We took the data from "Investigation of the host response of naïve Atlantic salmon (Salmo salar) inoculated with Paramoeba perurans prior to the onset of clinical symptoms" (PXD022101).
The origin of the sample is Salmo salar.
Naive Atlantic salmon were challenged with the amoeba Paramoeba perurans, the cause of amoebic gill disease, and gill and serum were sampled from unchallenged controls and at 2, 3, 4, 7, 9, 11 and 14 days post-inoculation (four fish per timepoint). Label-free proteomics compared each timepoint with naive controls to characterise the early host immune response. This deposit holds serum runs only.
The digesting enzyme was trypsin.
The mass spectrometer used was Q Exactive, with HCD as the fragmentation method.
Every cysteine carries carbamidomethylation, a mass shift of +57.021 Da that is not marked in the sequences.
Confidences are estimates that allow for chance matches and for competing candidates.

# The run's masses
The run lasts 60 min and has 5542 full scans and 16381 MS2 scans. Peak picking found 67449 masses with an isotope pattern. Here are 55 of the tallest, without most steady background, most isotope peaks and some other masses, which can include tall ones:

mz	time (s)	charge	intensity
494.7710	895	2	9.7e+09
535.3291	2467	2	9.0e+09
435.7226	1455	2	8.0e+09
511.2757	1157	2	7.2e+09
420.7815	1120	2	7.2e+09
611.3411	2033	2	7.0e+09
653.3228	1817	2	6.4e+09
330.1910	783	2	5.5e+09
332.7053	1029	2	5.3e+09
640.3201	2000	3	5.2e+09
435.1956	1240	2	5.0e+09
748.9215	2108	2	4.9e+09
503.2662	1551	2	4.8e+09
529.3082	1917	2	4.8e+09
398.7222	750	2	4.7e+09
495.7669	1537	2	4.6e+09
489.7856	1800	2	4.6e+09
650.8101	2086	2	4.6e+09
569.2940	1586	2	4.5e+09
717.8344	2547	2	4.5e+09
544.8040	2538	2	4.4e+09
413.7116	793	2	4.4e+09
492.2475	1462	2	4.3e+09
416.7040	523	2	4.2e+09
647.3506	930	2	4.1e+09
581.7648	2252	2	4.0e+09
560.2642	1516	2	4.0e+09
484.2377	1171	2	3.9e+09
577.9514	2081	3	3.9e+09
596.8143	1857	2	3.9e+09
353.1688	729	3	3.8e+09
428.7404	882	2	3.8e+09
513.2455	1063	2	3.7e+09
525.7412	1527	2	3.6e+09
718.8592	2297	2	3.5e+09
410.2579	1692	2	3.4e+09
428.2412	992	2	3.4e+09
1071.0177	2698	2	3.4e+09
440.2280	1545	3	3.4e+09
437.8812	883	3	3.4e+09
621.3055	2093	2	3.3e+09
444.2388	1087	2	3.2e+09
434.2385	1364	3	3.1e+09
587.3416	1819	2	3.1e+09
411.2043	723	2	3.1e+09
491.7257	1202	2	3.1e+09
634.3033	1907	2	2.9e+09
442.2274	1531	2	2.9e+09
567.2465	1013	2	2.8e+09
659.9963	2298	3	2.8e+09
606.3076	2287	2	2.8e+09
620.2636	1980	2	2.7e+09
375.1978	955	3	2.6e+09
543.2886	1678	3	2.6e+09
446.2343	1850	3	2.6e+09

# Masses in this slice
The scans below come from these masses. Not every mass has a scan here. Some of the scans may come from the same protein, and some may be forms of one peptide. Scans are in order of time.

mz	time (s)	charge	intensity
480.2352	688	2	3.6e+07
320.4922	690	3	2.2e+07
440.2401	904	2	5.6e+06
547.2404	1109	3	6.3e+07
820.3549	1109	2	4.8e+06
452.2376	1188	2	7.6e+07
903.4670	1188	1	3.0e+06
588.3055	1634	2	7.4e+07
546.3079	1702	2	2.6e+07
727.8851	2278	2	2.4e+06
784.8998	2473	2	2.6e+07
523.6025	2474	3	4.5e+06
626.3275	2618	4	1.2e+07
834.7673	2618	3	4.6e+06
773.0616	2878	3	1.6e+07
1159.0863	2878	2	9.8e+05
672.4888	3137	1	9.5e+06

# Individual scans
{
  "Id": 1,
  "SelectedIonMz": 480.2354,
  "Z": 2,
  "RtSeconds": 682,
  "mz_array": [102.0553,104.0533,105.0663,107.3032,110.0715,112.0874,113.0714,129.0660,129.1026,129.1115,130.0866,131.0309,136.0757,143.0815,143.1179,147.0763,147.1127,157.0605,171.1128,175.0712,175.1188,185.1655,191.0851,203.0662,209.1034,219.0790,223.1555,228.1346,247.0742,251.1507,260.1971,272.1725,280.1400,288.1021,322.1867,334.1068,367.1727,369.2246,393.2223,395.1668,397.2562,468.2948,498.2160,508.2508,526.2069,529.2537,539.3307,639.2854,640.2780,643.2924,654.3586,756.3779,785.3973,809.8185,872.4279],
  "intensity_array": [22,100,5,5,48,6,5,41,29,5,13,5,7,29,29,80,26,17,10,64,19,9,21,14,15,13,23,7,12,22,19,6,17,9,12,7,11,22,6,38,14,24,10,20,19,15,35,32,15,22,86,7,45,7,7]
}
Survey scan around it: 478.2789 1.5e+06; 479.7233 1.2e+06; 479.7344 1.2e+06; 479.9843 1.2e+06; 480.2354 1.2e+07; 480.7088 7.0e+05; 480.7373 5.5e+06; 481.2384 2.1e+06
Suggested sequence: SSMDAAHIK
Probability correct: 0.99
Annotated peaks:
ion	m/z
y1	147.11
y2	260.20
y3	397.26
y4	468.29
y5	539.33
y6	654.36
y7	785.40
y8	872.43
b2	175.07
y1-H2O	129.10
y1-NH3	130.09
b2-H2O	157.06
b3-H2O	288.10
a2	147.08
internal AA	143.08
internal SM-CO	191.09
internal AH	209.10
internal SM	219.08
internal HI-CO	223.16
internal MD	247.07
internal HI	251.15
internal AAH	280.14
internal AHI	322.19
internal SMD	334.11
internal AAHI	393.22
internal DAAH	395.17
M immonium	104.05
H immonium	110.07

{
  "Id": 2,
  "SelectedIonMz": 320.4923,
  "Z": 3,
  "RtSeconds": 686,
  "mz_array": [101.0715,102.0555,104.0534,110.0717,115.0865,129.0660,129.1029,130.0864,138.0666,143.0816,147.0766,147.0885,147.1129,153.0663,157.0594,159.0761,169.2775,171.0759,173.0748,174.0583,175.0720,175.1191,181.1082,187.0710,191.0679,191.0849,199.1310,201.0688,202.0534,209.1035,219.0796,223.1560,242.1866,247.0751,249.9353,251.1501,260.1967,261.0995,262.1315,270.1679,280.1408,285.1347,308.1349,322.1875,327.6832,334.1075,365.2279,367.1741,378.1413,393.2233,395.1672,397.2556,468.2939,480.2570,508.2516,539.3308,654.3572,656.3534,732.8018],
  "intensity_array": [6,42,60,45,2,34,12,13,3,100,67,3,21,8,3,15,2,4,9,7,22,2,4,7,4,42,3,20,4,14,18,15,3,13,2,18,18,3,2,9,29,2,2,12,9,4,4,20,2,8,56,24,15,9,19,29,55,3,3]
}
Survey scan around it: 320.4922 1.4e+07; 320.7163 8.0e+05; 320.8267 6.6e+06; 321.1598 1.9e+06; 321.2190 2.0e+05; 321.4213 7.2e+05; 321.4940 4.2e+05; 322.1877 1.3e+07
The same neutral mass as scan 1, in a different charge state and at about the same time. The peaks in common include scan 1's b2, y1, y2, y3, y4, y5 and y6.
Suggested sequence: SSMDAAHIK
Probability correct: 0.99
Annotated peaks:
ion	m/z
y1	147.11
y2	260.20
y3	397.26
y3(2+)	199.13
y4	468.29
y5	539.33
y5(2+)	270.17
y6	654.36
y6(2+)	327.68
b2	175.07
y1-H2O	129.10
y1-NH3	130.09
y2-H2O	242.19
b2-H2O	157.06
a2	147.08
internal AA-CO	115.09
internal AA	143.08
internal DA-CO	159.08
internal AH-CO	181.11
internal DA	187.07
internal SM-CO	191.08
internal SM-H2O	201.07
internal AH	209.10
internal SM	219.08
internal HI-CO	223.16
internal MD	247.08
internal HI	251.15
internal AAH	280.14
internal AHI	322.19
internal SMD	334.11
internal AAHI	393.22
internal DAAH	395.17
M immonium	104.05
H immonium	110.07

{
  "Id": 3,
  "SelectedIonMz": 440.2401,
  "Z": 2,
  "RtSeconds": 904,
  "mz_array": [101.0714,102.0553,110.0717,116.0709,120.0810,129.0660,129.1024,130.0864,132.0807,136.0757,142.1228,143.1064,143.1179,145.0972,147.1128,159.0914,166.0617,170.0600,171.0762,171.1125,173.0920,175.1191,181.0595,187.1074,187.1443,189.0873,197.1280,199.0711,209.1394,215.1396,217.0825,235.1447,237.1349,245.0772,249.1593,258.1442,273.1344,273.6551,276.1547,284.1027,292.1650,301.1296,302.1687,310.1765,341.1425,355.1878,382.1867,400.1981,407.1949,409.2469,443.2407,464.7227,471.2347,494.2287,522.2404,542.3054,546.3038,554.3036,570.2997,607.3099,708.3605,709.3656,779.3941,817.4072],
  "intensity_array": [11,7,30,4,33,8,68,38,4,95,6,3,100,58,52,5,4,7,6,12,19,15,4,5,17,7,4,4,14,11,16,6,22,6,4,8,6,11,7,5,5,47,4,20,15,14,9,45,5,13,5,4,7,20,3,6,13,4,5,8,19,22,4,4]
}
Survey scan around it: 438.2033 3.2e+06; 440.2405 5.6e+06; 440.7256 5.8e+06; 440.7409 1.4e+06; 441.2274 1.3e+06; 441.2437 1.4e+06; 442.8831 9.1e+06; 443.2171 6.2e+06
Suggested sequence: GLYHVYK
Probability correct: 0.99
Annotated peaks:
ion	m/z
y1	147.11
y2	310.18
y3	409.25
y4	546.30
y4(2+)	273.66
y5	709.37
y5(2+)	355.19
b2	171.11
b4	471.23
b5	570.30
y1-H2O	129.10
y1-NH3	130.09
y2-H2O	292.17
a2	143.12
a4	443.24
a5	542.31
internal HV-CO	209.14
internal HV	237.13
internal YH-CO	273.13
internal YH	301.13
internal YHV	400.20
H immonium	110.07
Y immonium	136.08
Probably mixed in: TATLSMEK, 2+, precursor 440.73. Ions: b2 173.09, y2 276.15, y3 407.19, y4 494.23, y5 607.31, y6 708.36, y7 779.39

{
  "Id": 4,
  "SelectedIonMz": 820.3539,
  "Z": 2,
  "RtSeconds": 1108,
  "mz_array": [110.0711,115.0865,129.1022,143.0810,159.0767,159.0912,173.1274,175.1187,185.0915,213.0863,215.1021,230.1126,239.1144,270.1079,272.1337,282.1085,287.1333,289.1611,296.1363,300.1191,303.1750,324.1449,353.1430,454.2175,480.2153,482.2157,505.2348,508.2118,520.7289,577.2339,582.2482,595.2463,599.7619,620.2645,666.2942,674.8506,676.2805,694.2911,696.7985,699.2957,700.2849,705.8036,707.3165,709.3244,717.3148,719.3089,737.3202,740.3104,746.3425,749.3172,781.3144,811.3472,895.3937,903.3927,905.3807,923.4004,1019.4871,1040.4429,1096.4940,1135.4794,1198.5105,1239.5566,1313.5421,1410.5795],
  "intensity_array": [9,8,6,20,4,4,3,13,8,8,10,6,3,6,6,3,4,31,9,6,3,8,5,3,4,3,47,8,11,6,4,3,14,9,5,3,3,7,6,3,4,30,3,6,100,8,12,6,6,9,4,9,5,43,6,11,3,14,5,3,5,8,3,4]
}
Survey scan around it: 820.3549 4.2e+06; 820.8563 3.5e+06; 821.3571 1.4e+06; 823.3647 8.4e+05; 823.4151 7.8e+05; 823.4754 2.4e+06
Suggested sequence: AASPDGTHWPDSENR
Probability correct: 0.90
Annotated peaks:
ion	m/z
y1	175.12
y2	289.16
y4	505.23
y5	620.26
y6	717.31
y7	903.39
y8	1040.44
y8(2+)	520.73
y10	1198.51
y10(2+)	599.76
y11	1313.54
y12(2+)	705.80
y13(2+)	749.32
b2	143.08
b3	230.11
b8	737.32
b9	923.40
b11	1135.48
b13(2+)	676.28
y2-NH3	272.13
y6-H2O	699.30
y6-NH3	700.28
y12-H2O(2+)	696.80
y13-H2O(2+)	740.31
b7-H2O	582.25
b8-H2O	719.31
b9-H2O	905.38
a2	115.09
a8	709.32
p-H2O(2+)	811.35
internal AS	159.08
internal SP	185.09
internal PD	213.09
internal TH	239.11
internal PDG	270.11
internal SPD-H2O	282.11
internal GTH	296.14
internal SPD	300.12
internal HW	324.14
internal GTHW	482.22
internal PDGTH	508.21
internal PDGTHW	694.29
H immonium	110.07
W immonium	159.09

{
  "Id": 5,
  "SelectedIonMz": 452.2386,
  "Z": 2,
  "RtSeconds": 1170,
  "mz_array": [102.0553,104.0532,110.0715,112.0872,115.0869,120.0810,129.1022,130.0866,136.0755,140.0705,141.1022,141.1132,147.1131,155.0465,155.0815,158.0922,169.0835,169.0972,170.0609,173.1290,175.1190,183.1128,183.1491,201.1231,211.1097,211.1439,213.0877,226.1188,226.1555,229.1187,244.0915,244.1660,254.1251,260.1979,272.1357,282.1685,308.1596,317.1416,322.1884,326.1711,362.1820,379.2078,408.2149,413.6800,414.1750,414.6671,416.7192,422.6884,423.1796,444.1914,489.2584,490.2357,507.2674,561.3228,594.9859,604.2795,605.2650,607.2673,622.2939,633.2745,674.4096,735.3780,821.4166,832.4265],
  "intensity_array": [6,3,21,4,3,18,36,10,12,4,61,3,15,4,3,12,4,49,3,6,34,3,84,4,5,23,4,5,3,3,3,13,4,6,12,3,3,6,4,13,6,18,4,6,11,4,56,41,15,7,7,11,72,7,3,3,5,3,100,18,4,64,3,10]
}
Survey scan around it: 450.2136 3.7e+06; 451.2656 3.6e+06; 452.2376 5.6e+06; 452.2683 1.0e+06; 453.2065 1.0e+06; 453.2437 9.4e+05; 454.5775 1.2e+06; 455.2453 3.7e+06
Suggested sequence: APIDQGFR
Probability correct: 0.99
Annotated peaks:
ion	m/z
y1	175.12
y2	322.19
y3	379.21
y4	507.27
y5	622.29
y6	735.38
y7	832.43
y7(2+)	416.72
b2	169.10
y1-NH3	158.09
y3-NH3	362.18
y4-H2O	489.26
y4-NH3	490.24
y5-H2O	604.28
y5-NH3	605.27
a2	141.10
internal PI-CO	183.15
internal ID-CO	201.12
internal PI	211.14
internal ID	229.12
internal DQ	244.09
internal PID	326.17
R-NH3 immonium	112.09
F immonium	120.08

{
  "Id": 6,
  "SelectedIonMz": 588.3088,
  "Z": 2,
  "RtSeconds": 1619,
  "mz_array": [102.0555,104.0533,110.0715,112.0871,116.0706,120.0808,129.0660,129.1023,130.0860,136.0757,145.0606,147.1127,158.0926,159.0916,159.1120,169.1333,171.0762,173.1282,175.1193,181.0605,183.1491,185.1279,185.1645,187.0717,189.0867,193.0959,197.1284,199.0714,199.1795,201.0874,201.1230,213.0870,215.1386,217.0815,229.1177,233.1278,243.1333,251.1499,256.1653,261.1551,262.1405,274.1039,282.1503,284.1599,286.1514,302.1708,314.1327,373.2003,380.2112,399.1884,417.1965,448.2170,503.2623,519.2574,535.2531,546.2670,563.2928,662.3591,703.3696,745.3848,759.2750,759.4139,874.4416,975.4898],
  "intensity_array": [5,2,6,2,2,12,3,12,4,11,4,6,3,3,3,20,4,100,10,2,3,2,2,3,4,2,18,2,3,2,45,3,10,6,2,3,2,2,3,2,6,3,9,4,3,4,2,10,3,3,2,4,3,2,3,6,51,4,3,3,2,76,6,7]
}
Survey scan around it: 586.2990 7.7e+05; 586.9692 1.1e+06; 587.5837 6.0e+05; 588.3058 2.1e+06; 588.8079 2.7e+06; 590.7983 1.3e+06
Suggested sequence: SLTDPVPYGAR
Probability correct: 0.99
Annotated peaks:
ion	m/z
y1	175.12
y5	563.29
y5(2+)	282.15
y6	662.36
y7	759.41
y7(2+)	380.21
y8	874.44
y9	975.49
b2	201.12
b3	302.17
b4	417.20
y1-NH3	158.09
y3-NH3	286.15
y5-NH3	546.27
b3-H2O	284.16
b4-H2O	399.19
a2	173.13
internal GA	129.07
internal PV-CO	169.13
internal TD-CO	189.09
internal PV	197.13
internal TD-H2O	199.07
internal DP	213.09
internal LT	215.14
internal TD	217.08
internal TDP	314.13
R-NH3 immonium	112.09
Y immonium	136.08

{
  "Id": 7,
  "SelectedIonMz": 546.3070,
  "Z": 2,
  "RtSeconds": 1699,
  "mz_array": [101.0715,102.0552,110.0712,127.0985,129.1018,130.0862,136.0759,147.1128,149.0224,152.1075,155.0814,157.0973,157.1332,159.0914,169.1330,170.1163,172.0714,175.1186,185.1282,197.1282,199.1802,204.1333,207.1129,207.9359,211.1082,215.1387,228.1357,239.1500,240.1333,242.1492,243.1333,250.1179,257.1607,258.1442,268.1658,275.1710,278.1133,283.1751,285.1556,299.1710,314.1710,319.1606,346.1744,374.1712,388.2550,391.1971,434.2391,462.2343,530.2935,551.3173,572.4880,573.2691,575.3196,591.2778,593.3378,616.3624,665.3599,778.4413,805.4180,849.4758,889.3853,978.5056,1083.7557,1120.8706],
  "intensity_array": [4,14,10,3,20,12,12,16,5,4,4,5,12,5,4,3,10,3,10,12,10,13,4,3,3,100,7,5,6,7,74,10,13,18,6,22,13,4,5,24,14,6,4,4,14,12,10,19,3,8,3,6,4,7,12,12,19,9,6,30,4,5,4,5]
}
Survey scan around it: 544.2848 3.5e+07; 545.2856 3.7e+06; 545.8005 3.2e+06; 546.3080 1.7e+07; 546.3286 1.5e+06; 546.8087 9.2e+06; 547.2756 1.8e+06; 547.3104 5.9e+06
Suggested sequence: LEAINYIQK
Probability correct: 0.99
Annotated peaks:
ion	m/z
y1	147.11
y2	275.17
y3	388.26
y4	551.32
y5	665.36
y6	778.44
y7	849.48
b2	243.13
b3	314.17
y1-H2O	129.10
y1-NH3	130.09
y2-H2O	257.16
y2-NH3	258.14
a2	215.14
internal AI-CO	157.13
internal AI	185.13
internal IN	228.14
internal IQ	242.15
internal NY-CO	250.12
internal NY	278.11
internal AIN	299.17
internal INY	391.20
internal AINY	462.23
Q immonium	101.07
E immonium	102.06
Y immonium	136.08

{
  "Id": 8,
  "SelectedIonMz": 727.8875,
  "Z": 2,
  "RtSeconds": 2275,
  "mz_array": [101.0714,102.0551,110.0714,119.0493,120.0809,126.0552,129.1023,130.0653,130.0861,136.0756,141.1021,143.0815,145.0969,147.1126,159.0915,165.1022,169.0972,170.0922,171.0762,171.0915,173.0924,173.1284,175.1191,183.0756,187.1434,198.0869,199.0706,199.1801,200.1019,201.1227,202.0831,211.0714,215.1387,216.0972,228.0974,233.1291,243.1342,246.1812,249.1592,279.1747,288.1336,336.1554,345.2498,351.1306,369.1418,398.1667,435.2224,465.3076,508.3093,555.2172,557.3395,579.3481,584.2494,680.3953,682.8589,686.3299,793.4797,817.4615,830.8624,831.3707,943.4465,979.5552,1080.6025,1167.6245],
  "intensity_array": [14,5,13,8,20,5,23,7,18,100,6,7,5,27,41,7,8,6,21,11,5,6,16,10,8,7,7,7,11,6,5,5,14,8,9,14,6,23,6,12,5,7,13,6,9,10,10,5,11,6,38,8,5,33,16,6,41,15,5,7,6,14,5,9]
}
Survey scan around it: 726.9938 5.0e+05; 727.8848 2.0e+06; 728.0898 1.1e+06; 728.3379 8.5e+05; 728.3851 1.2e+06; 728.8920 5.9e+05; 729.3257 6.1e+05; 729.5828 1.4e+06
Suggested sequence: EGTSTWITAYVVK
Probability correct: 0.90
Annotated peaks:
ion	m/z
y1	147.11
y2	246.18
y3	345.25
y4	508.31
y5	579.35
y6	680.40
y7	793.48
y8	979.56
y9	1080.60
y10	1167.62
y1-H2O	129.10
y1-NH3	130.09
a1	102.06
internal TA-CO	145.10
internal TA	173.09
internal IT-CO	187.14
internal IT	215.14
internal TW	288.13
internal TAY	336.16
internal TAYV	435.22
Y immonium	136.08
W immonium	159.09

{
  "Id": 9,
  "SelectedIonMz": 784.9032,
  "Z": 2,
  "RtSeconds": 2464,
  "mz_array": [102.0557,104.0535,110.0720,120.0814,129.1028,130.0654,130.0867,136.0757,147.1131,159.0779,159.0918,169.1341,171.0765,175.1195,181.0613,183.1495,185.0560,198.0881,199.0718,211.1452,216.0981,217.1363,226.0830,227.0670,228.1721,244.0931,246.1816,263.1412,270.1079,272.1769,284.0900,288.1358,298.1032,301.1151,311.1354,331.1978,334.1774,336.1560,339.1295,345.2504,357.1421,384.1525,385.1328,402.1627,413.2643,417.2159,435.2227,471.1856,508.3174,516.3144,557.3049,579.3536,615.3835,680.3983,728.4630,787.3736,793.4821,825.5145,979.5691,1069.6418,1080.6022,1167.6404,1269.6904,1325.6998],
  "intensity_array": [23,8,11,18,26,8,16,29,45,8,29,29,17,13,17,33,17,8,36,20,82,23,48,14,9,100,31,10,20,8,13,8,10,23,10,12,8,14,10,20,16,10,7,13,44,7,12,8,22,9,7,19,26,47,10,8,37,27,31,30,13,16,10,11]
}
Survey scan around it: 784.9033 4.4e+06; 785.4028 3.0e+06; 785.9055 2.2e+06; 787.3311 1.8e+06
Relative to scan 8, the neutral mass is about 114.03 Da heavier. Recurring here: scan 8's y3, y4, y5, y6, y7, y8, y9 and y10.
Suggested sequence: NEGTSTWITAYVVK
Probability correct: 0.99
Annotated peaks:
ion	m/z
y1	147.11
y2	246.18
y3	345.25
y4	508.32
y5	579.35
y6	680.40
y7	793.48
y8	979.57
y9	1080.60
y10	1167.64
b2	244.09
b3	301.12
b4	402.16
y1-H2O	129.10
y1-NH3	130.09
y2-H2O	228.17
b2-H2O	226.08
b2-NH3	227.07
b3-NH3	284.09
b4-H2O	384.15
b4-NH3	385.13
b5-H2O	471.19
a2	216.10
internal GT	159.08
internal YV	263.14
internal TW	288.14
internal AYV	334.18
internal TAY	336.16
internal TAYV	435.22
E immonium	102.06
Y immonium	136.08
W immonium	159.09

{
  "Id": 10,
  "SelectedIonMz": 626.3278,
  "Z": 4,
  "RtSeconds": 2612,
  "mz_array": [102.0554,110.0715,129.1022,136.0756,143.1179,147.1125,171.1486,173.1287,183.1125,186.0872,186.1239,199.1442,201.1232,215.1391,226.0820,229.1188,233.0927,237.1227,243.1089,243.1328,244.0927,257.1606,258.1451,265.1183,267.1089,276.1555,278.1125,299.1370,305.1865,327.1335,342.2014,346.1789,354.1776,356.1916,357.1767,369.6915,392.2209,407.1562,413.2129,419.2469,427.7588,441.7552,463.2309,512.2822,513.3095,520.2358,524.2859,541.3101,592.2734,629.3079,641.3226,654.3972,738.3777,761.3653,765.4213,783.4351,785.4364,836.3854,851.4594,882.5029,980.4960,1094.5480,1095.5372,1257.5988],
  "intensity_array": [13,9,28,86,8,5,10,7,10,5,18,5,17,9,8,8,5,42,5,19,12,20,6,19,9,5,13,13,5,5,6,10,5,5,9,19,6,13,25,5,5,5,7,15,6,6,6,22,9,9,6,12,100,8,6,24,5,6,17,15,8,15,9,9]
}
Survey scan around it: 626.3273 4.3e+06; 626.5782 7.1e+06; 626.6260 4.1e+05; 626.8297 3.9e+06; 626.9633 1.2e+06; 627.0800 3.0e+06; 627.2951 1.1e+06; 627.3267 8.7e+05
Suggested sequence: GKGQGILEVVTYYNELPEVHEK
Probability correct: 0.99
Annotated peaks:
ion	m/z
y1	147.11
y2	276.16
y3	413.21
y4	512.28
y5	641.32
y6	738.38
y6(2+)	369.69
y7	851.46
y8	980.50
y9	1094.55
y10	1257.60
y10(2+)	629.31
y12(2+)	761.37
b2	186.12
b6	541.31
b7	654.40
b8	783.44
b8(2+)	392.22
b9	882.50
b9(2+)	441.76
y1-H2O	129.10
y2-H2O	258.15
b4-NH3	354.18
b6-NH3	524.29
b8-H2O	765.42
a6	513.31
internal VV-CO	171.15
internal VT-CO	173.13
internal VT-H2O	183.11
internal GQ	186.09
internal VV	199.14
internal VT	201.12
internal LE-CO	215.14
internal NE-H2O	226.08
internal EV	229.12
internal TY-CO	237.12
internal GQG	243.11
internal LE	243.13
internal NE	244.09
internal TY	265.12
internal HE	267.11
internal YN	278.11
internal YY-CO	299.14
internal YY	327.13
internal LEV	342.20
internal GQGI	356.19
internal NEL	357.18
internal YNE	407.16
internal PEVH	463.23
internal YNEL	520.24
internal PEVHE	592.27
E immonium	102.06
H immonium	110.07
Y immonium	136.08

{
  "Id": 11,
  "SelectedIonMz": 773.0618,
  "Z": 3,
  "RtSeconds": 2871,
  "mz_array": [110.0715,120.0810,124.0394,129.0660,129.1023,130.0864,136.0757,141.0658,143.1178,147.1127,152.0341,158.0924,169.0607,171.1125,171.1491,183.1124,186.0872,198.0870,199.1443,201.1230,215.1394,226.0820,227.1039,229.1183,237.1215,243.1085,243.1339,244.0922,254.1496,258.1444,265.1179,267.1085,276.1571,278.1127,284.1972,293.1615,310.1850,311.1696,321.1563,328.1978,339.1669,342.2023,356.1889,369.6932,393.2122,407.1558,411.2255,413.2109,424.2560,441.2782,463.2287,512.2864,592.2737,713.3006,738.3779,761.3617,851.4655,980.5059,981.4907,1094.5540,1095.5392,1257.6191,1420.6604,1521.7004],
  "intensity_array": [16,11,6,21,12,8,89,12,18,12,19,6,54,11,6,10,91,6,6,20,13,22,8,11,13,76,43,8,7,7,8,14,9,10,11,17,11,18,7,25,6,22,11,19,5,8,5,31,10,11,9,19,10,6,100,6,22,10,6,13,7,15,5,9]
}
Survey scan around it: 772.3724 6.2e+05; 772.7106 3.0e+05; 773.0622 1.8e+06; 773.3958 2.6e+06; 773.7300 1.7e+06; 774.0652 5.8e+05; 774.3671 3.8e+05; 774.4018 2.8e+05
Relative to scan 10, this peptide measures about 185.12 Da lighter. The peaks in common include that scan's y4, y6, y6(2+), y7, y8, y9, y10 and y12(2+). Moved by the same mass: that scan's b6 to 356.19 (b4 here).
Suggested sequence: GQGILEVVTYYNELPEVHEK
Probability correct: 0.99
Annotated peaks:
ion	m/z
y1	147.11
y2	276.16
y3	413.21
y4	512.29
y6	738.38
y6(2+)	369.69
y7	851.47
y8	980.51
y9	1094.55
y10	1257.62
y11	1420.66
y12	1521.70
y12(2+)	761.36
y16(2+)	981.49
b2	186.09
b3	243.11
b4	356.19
y1-H2O	129.10
y1-NH3	130.09
y2-H2O	258.14
b2-NH3	169.06
b3-NH3	226.08
b4-NH3	339.17
a2	158.09
a4	328.20
internal GI-CO	143.12
internal GI	171.11
internal VV-CO	171.15
internal VT-H2O	183.11
internal VV	199.14
internal VT	201.12
internal LE-CO	215.14
internal PE	227.10
internal EV	229.12
internal TY-CO	237.12
internal LE	243.13
internal NE	244.09
internal TY	265.12
internal HE	267.11
internal YN	278.11
internal GIL	284.20
internal LEV	342.20
internal YNE	407.16
internal PEVH	463.23
internal PEVHE	592.27
H immonium	110.07
Y immonium	136.08

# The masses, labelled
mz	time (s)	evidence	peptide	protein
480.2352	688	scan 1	SSMDAAHIK	Complement C5 isoform X1 (A0A1S3PRG9)
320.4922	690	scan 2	SSMDAAHIK	Complement C5 isoform X1 (A0A1S3PRG9)
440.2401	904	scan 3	GLYHVYK	Venom factor isoform X1 (A0ABM3DZ83)
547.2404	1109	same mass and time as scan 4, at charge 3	AASPDGTHWPDSENR	Venom factor isoform X1 (A0ABM3DZ83)
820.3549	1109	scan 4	AASPDGTHWPDSENR	Venom factor isoform X1 (A0ABM3DZ83)
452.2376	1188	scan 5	APIDQGFR	Venom factor isoform X1 (A0ABM3DZ83)
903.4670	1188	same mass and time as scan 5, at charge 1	APIDQGFR	Venom factor isoform X1 (A0ABM3DZ83)
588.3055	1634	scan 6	SLTDPVPYGAR	Venom factor isoform X1 (A0ABM3DZ83)
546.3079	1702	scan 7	LEAINYIQK	Venom factor isoform X1 (A0ABM3DZ83)
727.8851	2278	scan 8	EGTSTWITAYVVK	Venom factor isoform X1 (A0ABM3DZ83)
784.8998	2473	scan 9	NEGTSTWITAYVVK	Venom factor isoform X1 (A0ABM3DZ83)
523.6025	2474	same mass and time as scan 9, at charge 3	NEGTSTWITAYVVK	Venom factor isoform X1 (A0ABM3DZ83)
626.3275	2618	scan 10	GKGQGILEVVTYYNELPEVHEK	Venom factor isoform X1 (A0ABM3DZ83)
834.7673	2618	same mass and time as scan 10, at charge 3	GKGQGILEVVTYYNELPEVHEK	Venom factor isoform X1 (A0ABM3DZ83)
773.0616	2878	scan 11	GQGILEVVTYYNELPEVHEK	Venom factor isoform X1 (A0ABM3DZ83)
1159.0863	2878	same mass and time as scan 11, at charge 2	GQGILEVVTYYNELPEVHEK	Venom factor isoform X1 (A0ABM3DZ83)
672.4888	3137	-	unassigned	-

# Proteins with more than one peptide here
- Scans 3, 4, 5, 6, 7, 8, 9, 10 and 11: 9 peptides of Venom factor isoform X1 (LOC106592053, A0ABM3DZ83). These scans cover residues 1145-1153, 1173-1186, 1319-1333, 1430-1437, 1442-1463, 1629-1639 and 1646-1652 of its 1774 residues.